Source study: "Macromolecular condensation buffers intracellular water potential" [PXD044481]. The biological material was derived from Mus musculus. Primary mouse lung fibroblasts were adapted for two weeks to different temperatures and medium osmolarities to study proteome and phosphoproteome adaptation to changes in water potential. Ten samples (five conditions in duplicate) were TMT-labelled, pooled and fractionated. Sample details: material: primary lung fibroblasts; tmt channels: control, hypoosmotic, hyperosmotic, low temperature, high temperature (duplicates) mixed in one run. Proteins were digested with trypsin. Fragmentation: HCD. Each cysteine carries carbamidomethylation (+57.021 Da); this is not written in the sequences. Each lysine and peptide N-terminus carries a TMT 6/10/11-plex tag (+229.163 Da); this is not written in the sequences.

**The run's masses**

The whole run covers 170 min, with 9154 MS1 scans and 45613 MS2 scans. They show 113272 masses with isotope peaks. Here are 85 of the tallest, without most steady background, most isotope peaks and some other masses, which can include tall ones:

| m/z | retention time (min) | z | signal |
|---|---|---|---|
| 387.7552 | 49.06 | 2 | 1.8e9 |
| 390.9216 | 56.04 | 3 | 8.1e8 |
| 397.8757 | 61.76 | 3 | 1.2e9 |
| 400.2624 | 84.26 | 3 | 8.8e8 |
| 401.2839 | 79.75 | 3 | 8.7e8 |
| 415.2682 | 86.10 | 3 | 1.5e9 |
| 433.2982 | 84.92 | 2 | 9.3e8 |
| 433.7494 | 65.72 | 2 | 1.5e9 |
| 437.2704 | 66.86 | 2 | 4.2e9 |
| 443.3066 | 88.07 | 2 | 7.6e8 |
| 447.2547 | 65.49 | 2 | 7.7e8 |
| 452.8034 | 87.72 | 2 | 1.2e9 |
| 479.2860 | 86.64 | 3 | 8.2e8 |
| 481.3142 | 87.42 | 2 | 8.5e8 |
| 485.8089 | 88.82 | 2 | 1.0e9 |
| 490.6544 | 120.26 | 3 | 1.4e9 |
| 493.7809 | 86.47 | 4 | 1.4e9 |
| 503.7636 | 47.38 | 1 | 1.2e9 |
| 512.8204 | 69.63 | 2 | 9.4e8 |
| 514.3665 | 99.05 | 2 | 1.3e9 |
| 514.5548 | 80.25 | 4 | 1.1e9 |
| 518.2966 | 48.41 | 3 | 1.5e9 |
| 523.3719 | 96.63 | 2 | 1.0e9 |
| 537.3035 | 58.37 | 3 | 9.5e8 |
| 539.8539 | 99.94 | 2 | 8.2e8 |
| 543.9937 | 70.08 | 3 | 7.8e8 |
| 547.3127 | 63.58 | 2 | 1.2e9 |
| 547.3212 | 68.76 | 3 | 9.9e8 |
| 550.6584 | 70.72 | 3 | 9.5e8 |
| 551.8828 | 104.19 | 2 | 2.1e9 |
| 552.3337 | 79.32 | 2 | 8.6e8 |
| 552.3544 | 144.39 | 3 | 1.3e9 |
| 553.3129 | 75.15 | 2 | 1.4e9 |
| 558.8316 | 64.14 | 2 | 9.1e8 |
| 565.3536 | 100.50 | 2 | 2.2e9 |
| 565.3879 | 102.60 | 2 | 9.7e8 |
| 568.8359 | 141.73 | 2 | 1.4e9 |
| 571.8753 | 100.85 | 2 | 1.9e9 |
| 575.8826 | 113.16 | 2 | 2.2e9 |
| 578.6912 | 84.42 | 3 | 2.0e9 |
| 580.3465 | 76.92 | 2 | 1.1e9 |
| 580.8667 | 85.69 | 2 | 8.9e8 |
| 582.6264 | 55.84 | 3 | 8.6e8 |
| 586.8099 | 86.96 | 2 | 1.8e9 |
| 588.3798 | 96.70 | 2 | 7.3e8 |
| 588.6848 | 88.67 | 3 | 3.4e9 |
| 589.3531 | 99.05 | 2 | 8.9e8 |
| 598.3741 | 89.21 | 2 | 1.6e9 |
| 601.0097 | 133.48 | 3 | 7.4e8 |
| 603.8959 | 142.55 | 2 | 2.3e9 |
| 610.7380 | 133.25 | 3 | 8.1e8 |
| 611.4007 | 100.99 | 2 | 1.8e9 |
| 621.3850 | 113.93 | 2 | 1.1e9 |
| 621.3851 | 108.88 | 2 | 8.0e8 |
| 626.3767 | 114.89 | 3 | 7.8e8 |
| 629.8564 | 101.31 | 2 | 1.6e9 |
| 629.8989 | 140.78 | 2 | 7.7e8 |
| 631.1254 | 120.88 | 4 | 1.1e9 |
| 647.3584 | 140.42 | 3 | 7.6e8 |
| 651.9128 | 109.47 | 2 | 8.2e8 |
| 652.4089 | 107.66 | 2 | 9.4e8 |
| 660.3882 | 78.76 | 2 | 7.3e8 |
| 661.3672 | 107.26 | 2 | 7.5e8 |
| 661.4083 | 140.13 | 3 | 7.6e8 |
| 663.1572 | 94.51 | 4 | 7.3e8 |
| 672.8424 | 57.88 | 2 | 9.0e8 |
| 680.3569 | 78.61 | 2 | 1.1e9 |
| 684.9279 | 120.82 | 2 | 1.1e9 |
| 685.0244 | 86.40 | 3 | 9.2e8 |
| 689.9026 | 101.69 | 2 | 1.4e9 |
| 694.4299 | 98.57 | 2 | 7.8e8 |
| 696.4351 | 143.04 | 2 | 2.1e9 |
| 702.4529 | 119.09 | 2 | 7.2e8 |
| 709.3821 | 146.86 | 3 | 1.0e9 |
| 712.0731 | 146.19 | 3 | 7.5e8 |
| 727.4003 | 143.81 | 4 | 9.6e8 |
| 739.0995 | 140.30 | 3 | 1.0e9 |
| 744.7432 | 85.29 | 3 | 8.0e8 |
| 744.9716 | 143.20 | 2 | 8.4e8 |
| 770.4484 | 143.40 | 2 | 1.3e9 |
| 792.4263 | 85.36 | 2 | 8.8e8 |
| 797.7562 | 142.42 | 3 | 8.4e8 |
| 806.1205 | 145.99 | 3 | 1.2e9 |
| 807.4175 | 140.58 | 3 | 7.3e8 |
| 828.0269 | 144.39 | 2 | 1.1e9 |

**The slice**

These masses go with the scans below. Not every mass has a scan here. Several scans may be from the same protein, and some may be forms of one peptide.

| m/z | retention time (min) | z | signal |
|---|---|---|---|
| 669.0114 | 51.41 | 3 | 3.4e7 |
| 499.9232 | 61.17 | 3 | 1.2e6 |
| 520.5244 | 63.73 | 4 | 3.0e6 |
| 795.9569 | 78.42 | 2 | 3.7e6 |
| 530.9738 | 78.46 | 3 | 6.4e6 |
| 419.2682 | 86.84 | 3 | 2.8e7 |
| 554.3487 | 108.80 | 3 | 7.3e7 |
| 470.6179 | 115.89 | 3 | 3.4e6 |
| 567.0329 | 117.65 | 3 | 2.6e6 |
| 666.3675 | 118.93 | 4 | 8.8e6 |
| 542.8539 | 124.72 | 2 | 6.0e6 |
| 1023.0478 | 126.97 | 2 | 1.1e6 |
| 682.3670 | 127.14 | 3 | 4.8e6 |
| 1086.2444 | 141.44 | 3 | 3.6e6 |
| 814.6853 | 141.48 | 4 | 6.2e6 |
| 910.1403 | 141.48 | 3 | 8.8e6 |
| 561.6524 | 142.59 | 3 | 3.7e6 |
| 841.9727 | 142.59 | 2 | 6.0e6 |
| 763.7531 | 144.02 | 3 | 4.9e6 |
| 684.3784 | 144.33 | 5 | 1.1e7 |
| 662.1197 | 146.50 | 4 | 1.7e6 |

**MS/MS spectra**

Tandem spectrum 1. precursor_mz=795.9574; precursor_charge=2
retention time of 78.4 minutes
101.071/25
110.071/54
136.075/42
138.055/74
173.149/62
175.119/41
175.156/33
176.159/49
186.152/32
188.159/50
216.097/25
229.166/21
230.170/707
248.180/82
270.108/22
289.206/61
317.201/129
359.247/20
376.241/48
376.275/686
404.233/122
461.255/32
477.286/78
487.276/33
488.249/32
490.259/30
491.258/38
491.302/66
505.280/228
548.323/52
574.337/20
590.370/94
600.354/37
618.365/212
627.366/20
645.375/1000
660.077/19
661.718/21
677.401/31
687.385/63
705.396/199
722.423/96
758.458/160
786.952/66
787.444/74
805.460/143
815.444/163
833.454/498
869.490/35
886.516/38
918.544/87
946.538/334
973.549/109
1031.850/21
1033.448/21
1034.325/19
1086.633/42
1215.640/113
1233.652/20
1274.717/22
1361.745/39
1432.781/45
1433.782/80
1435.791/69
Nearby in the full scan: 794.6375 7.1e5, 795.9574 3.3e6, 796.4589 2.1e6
Leading candidate: SSTLSQLPGDK
Assignment confidence: 99%
Competing matches: none in contention
Protein: C-Jun-amino-terminal kinase-interacting protein 4 (Spag9, Q58A65)
Marked peaks: 376.275 (y1), 491.302 (y2), 548.323 (y3), 645.375 (y4), 758.458 (y5), 886.516 (y6), 973.549 (y7), 487.276 (y7++), 1086.633 (y8), 1274.717 (y10), 317.201 (b1), 404.233 (b2), 505.280 (b3), 618.365 (b4), 705.396 (b5), 833.454 (b6), 946.538 (b7), 1215.640 (b10), 359.247 (y1-NH3), 627.366 (y4-H2O), 869.490 (y6-NH3), 600.354 (b4-H2O), 687.385 (b5-H2O), 815.444 (b6-H2O), 289.206 (a1), 376.241 (a2), 477.286 (a3), 590.370 (a4), 677.401 (a5), 805.460 (a6), 918.544 (a7), 786.952 (p-H2O++), 787.444 (p-NH3++), 216.097 (internal-SQ), 270.108 (internal-PGD), 101.071 (imm Q), 230.170 (tag ion)

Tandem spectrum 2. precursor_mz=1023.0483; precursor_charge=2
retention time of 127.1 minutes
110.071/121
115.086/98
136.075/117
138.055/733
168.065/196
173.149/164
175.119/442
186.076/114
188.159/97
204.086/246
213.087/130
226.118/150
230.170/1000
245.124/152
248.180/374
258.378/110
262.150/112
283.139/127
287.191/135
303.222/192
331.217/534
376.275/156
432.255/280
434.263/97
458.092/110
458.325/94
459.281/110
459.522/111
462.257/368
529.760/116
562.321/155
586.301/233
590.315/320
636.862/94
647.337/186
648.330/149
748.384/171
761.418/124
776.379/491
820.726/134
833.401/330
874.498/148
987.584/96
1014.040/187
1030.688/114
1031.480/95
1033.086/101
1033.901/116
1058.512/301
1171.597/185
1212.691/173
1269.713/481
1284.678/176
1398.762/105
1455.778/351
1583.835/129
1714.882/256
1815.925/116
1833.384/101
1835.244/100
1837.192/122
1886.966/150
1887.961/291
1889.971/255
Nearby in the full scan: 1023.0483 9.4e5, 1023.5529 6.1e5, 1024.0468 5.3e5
Leading candidate: TMQGEGPQLLLSEAVSR
Assignment confidence: 99%
Competing matches: none in contention
Protein: Large proline-rich protein BAG6 (Bag6, Q9Z1R2)
Marked peaks: 175.119 (y1), 262.150 (y2), 432.255 (y4), 648.330 (y6), 761.418 (y7), 874.498 (y8), 987.584 (y9), 1212.691 (y11), 1269.713 (y12), 1398.762 (y13), 1455.778 (y14), 1583.835 (y15), 1714.882 (y16), 331.217 (b1), 462.257 (b2), 590.315 (b3), 647.337 (b4), 776.379 (b5), 833.401 (b6), 1058.512 (b8), 1171.597 (b9), 1284.678 (b10), 245.124 (y2-NH3), 303.222 (a1), 434.263 (a2), 562.321 (a3), 748.384 (a5), 1014.040 (p-H2O++), 226.118 (internal-PQ), 283.139 (internal-GPQ), 230.170 (tag ion)

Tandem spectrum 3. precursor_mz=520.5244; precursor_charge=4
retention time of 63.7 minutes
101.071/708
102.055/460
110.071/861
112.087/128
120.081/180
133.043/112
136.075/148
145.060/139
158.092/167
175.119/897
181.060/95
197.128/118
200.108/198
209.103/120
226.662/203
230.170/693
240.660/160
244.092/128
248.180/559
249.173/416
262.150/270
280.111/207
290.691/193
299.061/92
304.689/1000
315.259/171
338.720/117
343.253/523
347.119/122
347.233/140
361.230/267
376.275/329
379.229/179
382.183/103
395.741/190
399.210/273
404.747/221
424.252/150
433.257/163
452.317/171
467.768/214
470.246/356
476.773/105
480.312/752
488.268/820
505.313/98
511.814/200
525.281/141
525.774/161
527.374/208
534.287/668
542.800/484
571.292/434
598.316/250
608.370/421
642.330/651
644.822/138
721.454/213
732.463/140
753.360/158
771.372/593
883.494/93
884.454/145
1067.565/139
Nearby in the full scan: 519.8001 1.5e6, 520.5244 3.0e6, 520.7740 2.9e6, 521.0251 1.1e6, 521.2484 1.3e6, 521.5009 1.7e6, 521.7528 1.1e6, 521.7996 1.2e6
Leading candidate: LHQLSGSDQLEATAHSR
Assignment confidence: 99%
Competing matches: none in contention
Protein: C-Jun-amino-terminal kinase-interacting protein 4 (Spag9, Q58A65)
Marked peaks: 175.119 (y1), 262.150 (y2), 399.210 (y3), 200.108 (y3++), 470.246 (y4), 571.292 (y5), 642.330 (y6), 771.372 (y7), 884.454 (y8), 343.253 (b1), 480.312 (b2), 240.660 (b2++), 608.370 (b3), 304.689 (b3++), 721.454 (b4), 361.230 (b4++), 404.747 (b5++), 433.257 (b6++), 476.773 (b7++), 1067.565 (b8), 534.287 (b8++), 598.316 (b9++), 158.092 (y1-NH3), 382.183 (y3-NH3), 753.360 (y7-H2O), 395.741 (b5-H2O++), 424.252 (b6-H2O++), 467.768 (b7-H2O++), 525.281 (b8-H2O++), 525.774 (b8-NH3++), 315.259 (a1), 452.317 (a2), 145.060 (internal-SG), 209.103 (internal-AH), 244.092 (internal-DQ), 347.119 (internal-SGSD), 101.071 (imm Q), 102.055 (imm E), 110.071 (imm H), 112.087 (imm R-NH3), 230.170 (tag ion)

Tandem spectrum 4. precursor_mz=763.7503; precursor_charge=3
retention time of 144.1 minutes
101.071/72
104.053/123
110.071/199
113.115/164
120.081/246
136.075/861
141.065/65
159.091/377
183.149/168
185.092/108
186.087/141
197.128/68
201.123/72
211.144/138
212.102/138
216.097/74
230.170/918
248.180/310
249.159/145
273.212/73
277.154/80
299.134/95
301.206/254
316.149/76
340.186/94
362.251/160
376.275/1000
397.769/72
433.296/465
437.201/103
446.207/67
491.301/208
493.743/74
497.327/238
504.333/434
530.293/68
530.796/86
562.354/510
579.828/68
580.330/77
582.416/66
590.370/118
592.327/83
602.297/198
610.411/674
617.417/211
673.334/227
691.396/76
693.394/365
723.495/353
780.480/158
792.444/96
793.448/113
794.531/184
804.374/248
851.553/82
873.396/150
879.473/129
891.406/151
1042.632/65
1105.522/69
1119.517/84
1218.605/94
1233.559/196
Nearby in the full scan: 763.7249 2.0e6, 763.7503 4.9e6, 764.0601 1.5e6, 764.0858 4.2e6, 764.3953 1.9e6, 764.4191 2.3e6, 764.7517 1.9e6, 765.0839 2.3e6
Leading candidate: APVLLAGTADGNTWMWK
Assignment confidence: 99%
Competing matches: none in contention
Protein: Angio-associated migratory cell protein (Aamp, J3QN89)
Marked peaks: 376.275 (y1), 562.354 (y2), 693.394 (y3), 879.473 (y4), 301.206 (b1), 497.327 (b3), 610.411 (b4), 723.495 (b5), 794.531 (b6), 851.553 (b7), 273.212 (a1), 582.416 (a4), 104.053 (imm M), 159.091 (imm W), 230.170 (tag ion)
Apparently also in the isolation window: GEADAMSLDGGYLYIAGK, 3+, precursor 763.73. Ions: 433.296 (y2), 504.333 (y3), 602.297 (b4), 617.417 (y4), 673.334 (b5), 780.480 (y5), 804.374 (b6), 891.406 (b7), 1119.517 (b9), 1233.559 (b11)

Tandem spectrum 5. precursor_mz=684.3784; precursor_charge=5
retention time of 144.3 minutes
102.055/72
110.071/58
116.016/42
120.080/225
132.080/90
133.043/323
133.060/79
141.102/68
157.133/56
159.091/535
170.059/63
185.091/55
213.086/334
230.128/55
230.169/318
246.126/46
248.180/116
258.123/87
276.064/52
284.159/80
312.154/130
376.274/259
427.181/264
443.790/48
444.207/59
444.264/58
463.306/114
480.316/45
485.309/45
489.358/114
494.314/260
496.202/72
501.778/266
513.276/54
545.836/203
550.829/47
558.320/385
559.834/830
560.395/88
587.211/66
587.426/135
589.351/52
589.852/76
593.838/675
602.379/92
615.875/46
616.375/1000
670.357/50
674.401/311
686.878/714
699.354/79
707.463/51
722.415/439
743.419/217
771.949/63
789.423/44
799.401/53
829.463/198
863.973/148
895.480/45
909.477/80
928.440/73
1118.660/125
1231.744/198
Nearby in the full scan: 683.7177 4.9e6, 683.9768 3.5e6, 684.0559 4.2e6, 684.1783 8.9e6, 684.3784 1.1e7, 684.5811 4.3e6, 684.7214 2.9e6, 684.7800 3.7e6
Leading candidate: KPTTTMIPDVDCLLWAIGRDPNSK selected as M+2
Assignment confidence: 99%
Competing matches: none in contention
Protein: Glutathione reductase, mitochondrial (Gsr, P47791)
Marked peaks: 376.274 (y1), 463.306 (y2), 674.401 (y4), 789.423 (y5), 501.778 (y7++), 558.320 (y8++), 593.838 (y9++), 686.878 (y10++), 743.419 (y11++), 587.426 (b1), 443.790 (b4++), 494.314 (b5++), 1118.660 (b6), 559.834 (b6++), 1231.744 (b7), 616.375 (b7++), 722.415 (b9++), 771.949 (b10++), 829.463 (b11++), 909.477 (b12++), 485.309 (b5-H2O++), 550.829 (b6-H2O++), 185.091 (internal-PD-CO), 213.086 (internal-PD), 230.128 (internal-WA-CO), 258.123 (internal-WA), 276.064 (internal-DC), 312.154 (internal-PDV), 427.181 (internal-PDVD), 587.211 (internal-PDVDC), 133.043 (imm C(cam)), 159.091 (imm W), 230.169 (tag ion)

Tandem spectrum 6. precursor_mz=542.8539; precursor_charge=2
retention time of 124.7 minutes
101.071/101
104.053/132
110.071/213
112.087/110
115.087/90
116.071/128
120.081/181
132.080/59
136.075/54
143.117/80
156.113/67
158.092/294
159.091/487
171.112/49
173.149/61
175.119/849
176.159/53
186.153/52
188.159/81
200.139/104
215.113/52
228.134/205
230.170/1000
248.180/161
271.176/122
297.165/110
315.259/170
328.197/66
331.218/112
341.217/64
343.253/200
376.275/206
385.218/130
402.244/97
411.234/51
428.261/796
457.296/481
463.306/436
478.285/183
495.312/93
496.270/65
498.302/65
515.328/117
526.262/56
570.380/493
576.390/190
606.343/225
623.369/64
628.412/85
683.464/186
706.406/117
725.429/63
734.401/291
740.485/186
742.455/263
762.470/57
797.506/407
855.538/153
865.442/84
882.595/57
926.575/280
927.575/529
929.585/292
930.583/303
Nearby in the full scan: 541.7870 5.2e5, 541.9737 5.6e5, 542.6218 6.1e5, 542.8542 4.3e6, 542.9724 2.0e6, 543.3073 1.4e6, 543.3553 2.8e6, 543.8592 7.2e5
Leading candidate: LNILGGLR
Assignment confidence: 99%
Competing matches: none in contention
Protein: Mitochondrial adenyl nucleotide antiporter SLC25A23 (Slc25a23, Q6GQS1)
Marked peaks: 175.119 (y1), 402.244 (y4), 515.328 (y5), 628.412 (y6), 742.455 (y7), 343.253 (b1), 457.296 (b2), 570.380 (b3), 683.464 (b4), 740.485 (b5), 797.506 (b6), 158.092 (y1-NH3), 271.176 (y2-NH3), 328.197 (y3-NH3), 385.218 (y4-NH3), 498.302 (y5-NH3), 725.429 (y7-NH3), 315.259 (a1), 228.134 (internal-LGG), 341.217 (internal-NIL), 112.087 (imm R-NH3), 230.170 (tag ion)

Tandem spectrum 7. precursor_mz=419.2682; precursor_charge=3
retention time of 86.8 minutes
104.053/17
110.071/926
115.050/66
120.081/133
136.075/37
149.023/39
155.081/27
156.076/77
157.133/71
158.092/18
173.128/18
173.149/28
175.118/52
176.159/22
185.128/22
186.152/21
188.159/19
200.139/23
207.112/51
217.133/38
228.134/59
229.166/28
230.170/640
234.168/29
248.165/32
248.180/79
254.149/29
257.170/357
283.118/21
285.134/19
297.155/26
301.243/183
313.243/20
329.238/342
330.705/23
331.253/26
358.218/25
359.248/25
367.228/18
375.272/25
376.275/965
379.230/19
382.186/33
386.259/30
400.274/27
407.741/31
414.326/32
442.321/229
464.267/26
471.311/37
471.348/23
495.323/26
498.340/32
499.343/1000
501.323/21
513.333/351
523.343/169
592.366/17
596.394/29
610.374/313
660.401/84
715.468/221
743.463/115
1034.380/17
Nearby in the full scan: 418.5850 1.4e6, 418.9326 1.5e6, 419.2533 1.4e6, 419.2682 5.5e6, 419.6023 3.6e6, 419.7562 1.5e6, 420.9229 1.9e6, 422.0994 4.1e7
Leading candidate: VLGPFHK
Assignment confidence: 99%
Competing matches: none in contention
Protein: Structural maintenance of chromosomes protein 4 (Smc4, Q8CG47)
Marked peaks: 376.275 (y1), 513.333 (y2), 257.170 (y2++), 660.401 (y3), 330.705 (y3++), 379.230 (y4++), 407.741 (y5++), 329.238 (b1), 442.321 (b2), 499.343 (b3), 596.394 (b4), 743.463 (b5), 359.248 (y1-NH3), 495.323 (y2-H2O), 301.243 (a1), 414.326 (a2), 471.348 (a3), 715.468 (a5), 155.081 (internal-GP), 285.134 (internal-FH), 382.186 (internal-PFH), 110.071 (imm H), 120.081 (imm F), 230.170 (tag ion)

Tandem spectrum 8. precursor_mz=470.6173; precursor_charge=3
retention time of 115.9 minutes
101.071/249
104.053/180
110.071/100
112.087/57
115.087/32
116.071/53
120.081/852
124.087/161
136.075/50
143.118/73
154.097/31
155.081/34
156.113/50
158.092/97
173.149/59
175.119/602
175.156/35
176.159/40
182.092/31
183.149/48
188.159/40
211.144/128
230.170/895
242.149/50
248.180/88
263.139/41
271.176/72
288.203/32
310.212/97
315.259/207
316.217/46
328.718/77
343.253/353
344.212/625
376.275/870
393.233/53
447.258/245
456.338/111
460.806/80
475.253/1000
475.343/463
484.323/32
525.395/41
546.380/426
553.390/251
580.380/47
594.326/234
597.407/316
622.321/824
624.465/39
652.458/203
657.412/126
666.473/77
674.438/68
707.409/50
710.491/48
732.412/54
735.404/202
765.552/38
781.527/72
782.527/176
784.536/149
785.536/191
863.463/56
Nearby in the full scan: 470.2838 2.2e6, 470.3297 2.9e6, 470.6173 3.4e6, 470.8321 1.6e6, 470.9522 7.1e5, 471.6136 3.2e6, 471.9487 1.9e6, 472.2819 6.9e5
Leading candidate: NMFLQAVK selected as M+1
Assignment confidence: 99%
Competing matches: none in contention
Protein: Protein diaphanous homolog 1 (Diaph1, O08808)
Marked peaks: 376.275 (y1), 475.343 (y2), 546.380 (y3), 674.438 (y4), 344.212 (b1), 475.253 (b2), 622.321 (b3), 735.404 (b4), 863.463 (b5), 657.412 (y4-NH3), 316.217 (a1), 447.258 (a2), 594.326 (a3), 707.409 (a4), 242.149 (internal-LQ), 101.071 (imm Q), 104.053 (imm M), 120.081 (imm F), 230.170 (tag ion)

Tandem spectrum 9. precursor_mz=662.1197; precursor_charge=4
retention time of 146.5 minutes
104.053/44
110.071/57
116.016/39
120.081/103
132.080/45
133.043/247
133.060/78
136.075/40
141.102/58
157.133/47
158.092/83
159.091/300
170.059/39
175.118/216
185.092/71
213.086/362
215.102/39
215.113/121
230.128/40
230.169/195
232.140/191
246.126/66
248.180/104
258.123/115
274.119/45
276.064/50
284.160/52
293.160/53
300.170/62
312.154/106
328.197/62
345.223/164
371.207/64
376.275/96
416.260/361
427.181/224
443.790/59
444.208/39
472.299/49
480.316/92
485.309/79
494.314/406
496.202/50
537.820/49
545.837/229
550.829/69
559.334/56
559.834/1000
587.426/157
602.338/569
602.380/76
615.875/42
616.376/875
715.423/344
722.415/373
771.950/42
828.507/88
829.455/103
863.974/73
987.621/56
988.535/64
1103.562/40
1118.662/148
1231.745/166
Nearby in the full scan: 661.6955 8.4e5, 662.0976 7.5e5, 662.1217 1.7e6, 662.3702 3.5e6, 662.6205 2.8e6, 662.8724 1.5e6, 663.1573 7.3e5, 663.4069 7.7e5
Leading candidate: KPTTTMIPDVDCLLWAIGR
Assignment confidence: 99%
Competing matches: none in contention
Protein: Glutathione reductase, mitochondrial (Gsr, P47791)
Marked peaks: 175.118 (y1), 232.140 (y2), 345.223 (y3), 416.260 (y4), 602.338 (y5), 715.423 (y6), 828.507 (y7), 988.535 (y8), 1103.562 (y9), 587.426 (b1), 443.790 (b4++), 987.621 (b5), 494.314 (b5++), 1118.662 (b6), 559.834 (b6++), 1231.745 (b7), 616.376 (b7++), 722.415 (b9++), 771.950 (b10++), 829.455 (b11++), 158.092 (y1-NH3), 215.113 (y2-NH3), 328.197 (y3-NH3), 293.160 (y5-NH3++), 485.309 (b5-H2O++), 550.829 (b6-H2O++), 185.092 (internal-PD-CO), 213.086 (internal-PD), 215.102 (internal-DV), 230.128 (internal-WA-CO), 246.126 (internal-CL-CO), 258.123 (internal-WA), 274.119 (internal-CL), 276.064 (internal-DC), 300.170 (internal-LW), 312.154 (internal-PDV), 371.207 (internal-LWA), 427.181 (internal-PDVD), 104.053 (imm M), 133.043 (imm C(cam)), 159.091 (imm W), 230.169 (tag ion)

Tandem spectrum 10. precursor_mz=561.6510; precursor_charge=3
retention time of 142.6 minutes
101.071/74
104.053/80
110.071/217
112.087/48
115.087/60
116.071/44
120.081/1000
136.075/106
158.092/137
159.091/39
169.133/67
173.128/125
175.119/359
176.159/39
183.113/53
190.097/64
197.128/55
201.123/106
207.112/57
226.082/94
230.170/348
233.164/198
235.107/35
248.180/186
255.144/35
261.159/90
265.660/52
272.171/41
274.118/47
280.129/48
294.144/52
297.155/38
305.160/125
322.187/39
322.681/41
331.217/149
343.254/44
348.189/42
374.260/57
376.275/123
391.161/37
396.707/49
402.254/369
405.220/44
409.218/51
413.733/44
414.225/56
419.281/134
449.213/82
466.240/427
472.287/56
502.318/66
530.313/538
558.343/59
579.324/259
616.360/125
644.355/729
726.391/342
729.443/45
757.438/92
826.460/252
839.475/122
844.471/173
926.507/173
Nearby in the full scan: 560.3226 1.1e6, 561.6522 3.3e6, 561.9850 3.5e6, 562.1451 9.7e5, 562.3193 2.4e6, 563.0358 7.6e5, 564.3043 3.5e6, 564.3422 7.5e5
Leading candidate: TAQNLSIFLGSFR
Assignment confidence: 99%
Competing matches: none in contention
Protein: Protein diaphanous homolog 1 (Diaph1, O08808)
Marked peaks: 175.119 (y1), 322.187 (y2), 409.218 (y3), 466.240 (y4), 579.324 (y5), 726.391 (y6), 839.475 (y7), 926.507 (y8), 331.217 (b1), 402.254 (b2), 530.313 (b3), 644.355 (b4), 757.438 (b5), 844.471 (b6), 158.092 (y1-NH3), 305.160 (y2-NH3), 449.213 (y4-NH3), 826.460 (b6-H2O), 374.260 (a2), 502.318 (a3), 616.360 (a4), 729.443 (a5), 173.128 (internal-LS-CO), 183.113 (internal-LS-H2O), 201.123 (internal-LS), 207.112 (internal-SF-CO), 233.164 (internal-IF-CO), 235.107 (internal-SF), 261.159 (internal-IF), 348.189 (internal-SIF), 101.071 (imm Q), 112.087 (imm R-NH3), 120.081 (imm F), 230.170 (tag ion)

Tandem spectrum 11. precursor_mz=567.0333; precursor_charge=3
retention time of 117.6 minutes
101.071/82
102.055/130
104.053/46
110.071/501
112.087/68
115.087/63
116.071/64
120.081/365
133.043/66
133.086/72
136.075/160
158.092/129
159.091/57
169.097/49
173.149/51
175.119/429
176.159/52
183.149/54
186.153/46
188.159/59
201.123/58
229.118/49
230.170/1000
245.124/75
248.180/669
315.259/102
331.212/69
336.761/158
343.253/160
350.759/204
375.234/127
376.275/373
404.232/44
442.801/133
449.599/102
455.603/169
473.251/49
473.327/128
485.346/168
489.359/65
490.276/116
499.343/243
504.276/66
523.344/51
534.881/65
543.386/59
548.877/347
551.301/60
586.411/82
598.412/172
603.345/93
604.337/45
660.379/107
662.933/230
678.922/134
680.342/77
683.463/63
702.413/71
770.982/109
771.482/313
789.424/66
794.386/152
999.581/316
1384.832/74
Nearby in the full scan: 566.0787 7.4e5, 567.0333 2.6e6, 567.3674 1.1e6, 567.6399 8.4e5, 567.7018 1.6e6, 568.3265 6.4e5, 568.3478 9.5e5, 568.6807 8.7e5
Leading candidate: LKPSLVVELSR
Assignment confidence: 99%
Competing matches: none in contention
Protein: AP-5 complex subunit zeta-1 (Ap5z1, Q3U829)
Marked peaks: 175.119 (y1), 375.234 (y3), 504.276 (y4), 603.345 (y5), 702.413 (y6), 999.581 (y9), 678.922 (y10++), 343.253 (b1), 350.759 (b2++), 442.801 (b4++), 499.343 (b5++), 548.877 (b6++), 598.412 (b7++), 662.933 (b8++), 158.092 (y1-NH3), 245.124 (y2-NH3), 315.259 (a1), 102.055 (imm E), 112.087 (imm R-NH3), 230.170 (tag ion)

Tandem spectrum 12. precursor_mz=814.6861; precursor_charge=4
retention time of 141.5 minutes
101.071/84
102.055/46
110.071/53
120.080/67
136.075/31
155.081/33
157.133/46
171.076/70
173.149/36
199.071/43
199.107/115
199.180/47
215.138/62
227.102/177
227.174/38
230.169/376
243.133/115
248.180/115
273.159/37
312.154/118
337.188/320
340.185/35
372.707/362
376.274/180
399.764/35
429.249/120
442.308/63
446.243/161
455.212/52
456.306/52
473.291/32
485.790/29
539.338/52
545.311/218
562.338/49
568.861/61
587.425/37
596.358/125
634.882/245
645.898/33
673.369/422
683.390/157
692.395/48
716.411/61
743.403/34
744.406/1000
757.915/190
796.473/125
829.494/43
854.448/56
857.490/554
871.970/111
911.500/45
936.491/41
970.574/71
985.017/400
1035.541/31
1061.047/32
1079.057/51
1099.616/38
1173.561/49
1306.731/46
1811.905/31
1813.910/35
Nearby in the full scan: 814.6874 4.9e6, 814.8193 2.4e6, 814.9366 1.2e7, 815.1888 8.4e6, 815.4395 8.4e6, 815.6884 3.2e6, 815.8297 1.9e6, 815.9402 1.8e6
Leading candidate: SEVQAIIESTPELDMDKDLSGYK
Assignment confidence: 99%
Competing matches: none in contention
Protein: C-Jun-amino-terminal kinase-interacting protein 4 (Spag9, Q58A65)
Marked peaks: 376.274 (y1), 539.338 (y2), 596.358 (y3), 683.390 (y4), 796.473 (y5), 911.500 (y6), 634.882 (y7++), 692.395 (y8++), 757.915 (y9++), 871.970 (y11++), 936.491 (y12++), 985.017 (y13++), 1035.541 (y14++), 1079.057 (y15++), 446.243 (b2), 545.311 (b3), 673.369 (b4), 744.406 (b5), 857.490 (b6), 970.574 (b7), 1099.616 (b8), 716.411 (a5), 829.494 (a6), 199.107 (internal-TP), 199.180 (internal-II-CO), 215.138 (internal-IE-CO), 227.102 (internal-PE), 227.174 (internal-II), 243.133 (internal-IE), 340.185 (internal-PEL), 455.212 (internal-PELD), 473.291 (internal-DK), 101.071 (imm Q), 102.055 (imm E), 136.075 (imm Y), 230.169 (tag ion)

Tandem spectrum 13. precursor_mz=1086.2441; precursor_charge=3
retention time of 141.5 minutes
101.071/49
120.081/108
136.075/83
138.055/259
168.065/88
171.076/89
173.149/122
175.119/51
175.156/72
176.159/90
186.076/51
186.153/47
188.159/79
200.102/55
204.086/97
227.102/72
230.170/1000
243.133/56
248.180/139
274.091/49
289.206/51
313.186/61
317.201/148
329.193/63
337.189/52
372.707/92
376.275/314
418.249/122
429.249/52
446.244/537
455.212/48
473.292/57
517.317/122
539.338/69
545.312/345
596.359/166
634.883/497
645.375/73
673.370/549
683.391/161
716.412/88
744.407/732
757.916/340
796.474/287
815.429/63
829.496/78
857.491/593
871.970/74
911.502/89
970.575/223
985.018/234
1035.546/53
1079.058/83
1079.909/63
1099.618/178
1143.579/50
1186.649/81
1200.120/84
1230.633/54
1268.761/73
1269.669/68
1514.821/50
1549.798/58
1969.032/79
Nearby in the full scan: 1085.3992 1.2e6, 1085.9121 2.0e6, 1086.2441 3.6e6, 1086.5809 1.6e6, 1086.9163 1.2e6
Leading candidate: SEVQAIIESTPELDMDKDLSGYK selected as M+1
Assignment confidence: 99%
Competing matches: none in contention
Protein: C-Jun-amino-terminal kinase-interacting protein 4 (Spag9, Q58A65)
Marked peaks: 376.275 (y1), 539.338 (y2), 596.359 (y3), 683.391 (y4), 796.474 (y5), 911.502 (y6), 1268.761 (y7), 634.883 (y7++), 1514.821 (y9), 757.916 (y9++), 815.429 (y10++), 871.970 (y11++), 1969.032 (y13), 985.018 (y13++), 1035.546 (y14++), 1079.058 (y15++), 1143.579 (y16++), 1200.120 (y17++), 317.201 (b1), 446.244 (b2), 545.312 (b3), 673.370 (b4), 744.407 (b5), 857.491 (b6), 970.575 (b7), 1099.618 (b8), 1186.649 (b9), 1230.633 (b18++), 289.206 (a1), 418.249 (a2), 517.317 (a3), 645.375 (a4), 716.412 (a5), 829.496 (a6), 1079.909 (p-H2O+++), 200.102 (internal-QA), 227.102 (internal-PE), 243.133 (internal-IE), 313.186 (internal-QAI), 455.212 (internal-PELD), 473.292 (internal-DK), 101.071 (imm Q), 136.075 (imm Y), 230.170 (tag ion)

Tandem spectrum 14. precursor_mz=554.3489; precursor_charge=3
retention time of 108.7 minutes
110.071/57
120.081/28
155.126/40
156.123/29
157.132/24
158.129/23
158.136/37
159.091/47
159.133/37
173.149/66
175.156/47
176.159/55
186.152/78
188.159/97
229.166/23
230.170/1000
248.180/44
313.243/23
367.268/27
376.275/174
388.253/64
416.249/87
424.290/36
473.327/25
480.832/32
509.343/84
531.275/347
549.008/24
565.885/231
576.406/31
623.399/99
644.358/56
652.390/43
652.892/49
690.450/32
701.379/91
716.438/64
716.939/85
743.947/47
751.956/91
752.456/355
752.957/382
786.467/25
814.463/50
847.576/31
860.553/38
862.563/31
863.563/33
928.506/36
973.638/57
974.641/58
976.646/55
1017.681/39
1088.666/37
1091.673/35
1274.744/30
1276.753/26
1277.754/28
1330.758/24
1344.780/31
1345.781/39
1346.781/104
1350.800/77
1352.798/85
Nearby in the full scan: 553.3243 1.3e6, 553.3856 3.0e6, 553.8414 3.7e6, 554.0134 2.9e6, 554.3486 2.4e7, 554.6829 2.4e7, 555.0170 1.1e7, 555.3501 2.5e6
Leading candidate: WDLGLNKK
Assignment confidence: 99%
Competing matches: none in contention
Protein: Regulator of nonsense transcripts 1 (Upf1, Q9EPU0)
Marked peaks: 376.275 (y1), 367.268 (y2++), 847.576 (y3), 424.290 (y3++), 480.832 (y4++), 1017.681 (y5), 509.343 (y5++), 565.885 (y6++), 623.399 (y7++), 416.249 (b1), 531.275 (b2), 644.358 (b3), 701.379 (b4), 814.463 (b5), 928.506 (b6), 388.253 (a1), 786.467 (a5), 159.091 (imm W), 230.170 (tag ion)

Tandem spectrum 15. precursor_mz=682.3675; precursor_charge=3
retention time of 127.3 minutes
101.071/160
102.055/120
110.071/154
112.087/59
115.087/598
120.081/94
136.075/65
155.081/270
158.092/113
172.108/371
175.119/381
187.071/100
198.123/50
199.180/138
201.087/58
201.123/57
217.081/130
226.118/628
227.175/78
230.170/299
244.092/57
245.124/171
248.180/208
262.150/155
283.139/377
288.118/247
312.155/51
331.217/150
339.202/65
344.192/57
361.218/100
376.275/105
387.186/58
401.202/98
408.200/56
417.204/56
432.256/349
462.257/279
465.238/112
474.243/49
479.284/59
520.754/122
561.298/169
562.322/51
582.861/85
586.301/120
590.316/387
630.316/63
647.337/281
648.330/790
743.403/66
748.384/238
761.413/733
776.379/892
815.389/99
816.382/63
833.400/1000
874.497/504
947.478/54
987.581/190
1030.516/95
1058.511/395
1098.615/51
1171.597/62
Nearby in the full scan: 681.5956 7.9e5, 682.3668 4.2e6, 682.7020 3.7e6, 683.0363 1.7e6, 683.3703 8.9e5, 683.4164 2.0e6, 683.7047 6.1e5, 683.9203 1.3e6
Same neutral mass as scan 2, at another charge and at about the same time. Recurring here: that scan's b9, y1, y2, y4, y6, y7, y8 and y9.
Leading candidate: TMQGEGPQLLLSEAVSR
Assignment confidence: 99%
Competing matches: none in contention
Protein: Large proline-rich protein BAG6 (Bag6, Q9Z1R2)
Marked peaks: 175.119 (y1), 262.150 (y2), 361.218 (y3), 432.256 (y4), 561.298 (y5), 648.330 (y6), 761.413 (y7), 874.497 (y8), 987.581 (y9), 331.217 (b1), 462.257 (b2), 590.316 (b3), 647.337 (b4), 776.379 (b5), 833.400 (b6), 1058.511 (b8), 1171.597 (b9), 158.092 (y1-NH3), 245.124 (y2-NH3), 344.192 (y3-NH3), 172.108 (y3-H2O++), 743.403 (y7-H2O), 1098.615 (y10-NH3), 630.316 (b4-NH3), 815.389 (b6-H2O), 562.322 (a3), 748.384 (a5), 1030.516 (a8), 155.081 (internal-GP), 187.071 (internal-GE), 198.123 (internal-PQ-CO), 199.180 (internal-LL-CO), 201.087 (internal-EA), 201.123 (internal-LS), 217.081 (internal-SE), 226.118 (internal-PQ), 227.175 (internal-LL), 244.092 (internal-GEG), 283.139 (internal-GPQ), 288.118 (internal-SEA), 339.202 (internal-PQL), 387.186 (internal-SEAV), 401.202 (internal-LSEA), 101.071 (imm Q), 102.055 (imm E), 112.087 (imm R-NH3), 230.170 (tag ion)

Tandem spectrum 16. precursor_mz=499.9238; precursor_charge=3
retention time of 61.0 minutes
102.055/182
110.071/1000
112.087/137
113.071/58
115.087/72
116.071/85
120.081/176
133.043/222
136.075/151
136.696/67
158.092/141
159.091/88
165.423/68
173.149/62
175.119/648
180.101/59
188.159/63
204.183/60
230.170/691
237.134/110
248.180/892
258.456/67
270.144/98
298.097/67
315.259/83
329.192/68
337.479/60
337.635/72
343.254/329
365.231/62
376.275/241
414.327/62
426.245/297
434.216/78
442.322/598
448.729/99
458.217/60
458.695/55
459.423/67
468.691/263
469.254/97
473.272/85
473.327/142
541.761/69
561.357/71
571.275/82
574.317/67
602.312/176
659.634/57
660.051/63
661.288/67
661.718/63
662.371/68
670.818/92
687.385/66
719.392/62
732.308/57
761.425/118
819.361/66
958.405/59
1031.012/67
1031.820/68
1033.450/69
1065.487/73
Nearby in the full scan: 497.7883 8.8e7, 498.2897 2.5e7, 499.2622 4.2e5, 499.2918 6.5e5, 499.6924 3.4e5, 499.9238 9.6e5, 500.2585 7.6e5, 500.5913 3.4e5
Leading candidate: WGECGPRPPGR
Assignment confidence: 99%
Competing matches: none in contention
Protein: Mediator of RNA polymerase II transcription subunit 16 (Med16, G3UW74)
Marked peaks: 175.119 (y1), 329.192 (y3), 426.245 (y4), 448.729 (y8++), 541.761 (y10++), 473.272 (b2), 602.312 (b3), 819.361 (b5), 158.092 (y1-NH3), 662.371 (y6-NH3), 719.392 (y7-NH3), 1065.487 (y10-NH3), 574.317 (a3), 102.055 (imm E), 112.087 (imm R-NH3), 133.043 (imm C(cam)), 159.091 (imm W), 230.170 (tag ion)

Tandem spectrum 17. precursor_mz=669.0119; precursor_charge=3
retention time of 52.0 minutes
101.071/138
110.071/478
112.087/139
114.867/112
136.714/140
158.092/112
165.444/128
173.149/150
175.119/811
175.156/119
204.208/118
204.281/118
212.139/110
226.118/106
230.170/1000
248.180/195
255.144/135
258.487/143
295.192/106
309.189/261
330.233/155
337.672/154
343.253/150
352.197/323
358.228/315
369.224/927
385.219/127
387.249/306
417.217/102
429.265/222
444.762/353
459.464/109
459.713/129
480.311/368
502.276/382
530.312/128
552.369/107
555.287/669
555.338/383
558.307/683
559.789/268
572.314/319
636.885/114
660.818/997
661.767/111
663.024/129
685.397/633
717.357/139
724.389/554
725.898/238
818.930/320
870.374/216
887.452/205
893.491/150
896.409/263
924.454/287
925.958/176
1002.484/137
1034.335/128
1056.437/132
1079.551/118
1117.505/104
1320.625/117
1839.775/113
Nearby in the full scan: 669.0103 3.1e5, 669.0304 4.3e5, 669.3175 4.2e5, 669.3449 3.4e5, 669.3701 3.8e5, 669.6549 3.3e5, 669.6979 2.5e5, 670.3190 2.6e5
Leading candidate: AKDDDDSDIPTAQR
Assignment confidence: 99%
Competing matches: none in contention
Protein: C-Jun-amino-terminal kinase-interacting protein 4 (Spag9, Q58A65)
Marked peaks: 175.119 (y1), 572.314 (y5), 685.397 (y6), 887.452 (y8), 1002.484 (y9), 1117.505 (y10), 387.249 (b3++), 444.762 (b4++), 502.276 (b5++), 559.789 (b6++), 1320.625 (b8), 660.818 (b8++), 717.357 (b9++), 158.092 (y1-NH3), 555.287 (y5-NH3), 101.071 (imm Q), 112.087 (imm R-NH3), 230.170 (tag ion)

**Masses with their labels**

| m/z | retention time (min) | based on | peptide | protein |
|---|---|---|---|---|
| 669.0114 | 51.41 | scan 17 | AKDDDDSDIPTAQR | Spag9 |
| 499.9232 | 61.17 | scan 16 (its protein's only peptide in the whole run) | WGECGPRPPGR | Med16 (rests on one peptide) |
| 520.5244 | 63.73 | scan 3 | LHQLSGSDQLEATAHSR | Spag9 |
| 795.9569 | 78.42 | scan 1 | SSTLSQLPGDK | Spag9 |
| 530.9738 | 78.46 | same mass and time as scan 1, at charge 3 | SSTLSQLPGDK | Spag9 |
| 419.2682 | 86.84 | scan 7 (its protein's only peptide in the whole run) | VLGPFHK | Smc4 (rests on one peptide) |
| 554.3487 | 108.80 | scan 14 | WDLGLNKK | Upf1 |
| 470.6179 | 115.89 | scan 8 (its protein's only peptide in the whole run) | NMFLQAVK selected as M+1 | Diaph1 (rests on one peptide) |
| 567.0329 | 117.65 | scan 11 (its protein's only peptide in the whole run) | LKPSLVVELSR | Ap5z1 (rests on one peptide) |
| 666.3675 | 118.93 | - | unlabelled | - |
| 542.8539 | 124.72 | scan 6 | LNILGGLR | Slc25a23 |
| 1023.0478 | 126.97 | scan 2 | TMQGEGPQLLLSEAVSR | Bag6 |
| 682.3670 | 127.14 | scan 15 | TMQGEGPQLLLSEAVSR | Bag6 |
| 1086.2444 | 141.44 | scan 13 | SEVQAIIESTPELDMDKDLSGYK selected as M+1 | Spag9 |
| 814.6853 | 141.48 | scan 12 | SEVQAIIESTPELDMDKDLSGYK | Spag9 |
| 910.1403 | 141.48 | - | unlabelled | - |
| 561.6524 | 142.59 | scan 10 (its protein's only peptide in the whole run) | TAQNLSIFLGSFR | Diaph1 (rests on one peptide) |
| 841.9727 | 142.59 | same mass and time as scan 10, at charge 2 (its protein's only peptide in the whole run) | TAQNLSIFLGSFR | Diaph1 (rests on one peptide) |
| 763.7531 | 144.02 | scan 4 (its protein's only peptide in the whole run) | APVLLAGTADGNTWMWK | Aamp (rests on one peptide) |
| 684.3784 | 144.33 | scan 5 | KPTTTMIPDVDCLLWAIGRDPNSK selected as M+2 | Gsr |
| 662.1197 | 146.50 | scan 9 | KPTTTMIPDVDCLLWAIGR | Gsr |

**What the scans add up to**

- Scans 1, 3, 12, 13 and 17: 4 peptides of C-Jun-amino-terminal kinase-interacting protein 4 (Spag9, Q58A65). These scans cover residues 179-195, 339-361, 487-500 and 593-603 of its 1321 residues.
- Scans 5 and 9: 2 peptides of Glutathione reductase, mitochondrial (Gsr, P47791). These scans cover residues 295-318 of its 500 residues.
- Scans 8 and 10: 2 peptides of Protein diaphanous homolog 1 (Diaph1, O08808). These scans cover residues 839-851 and 1126-1133 of its 1255 residues.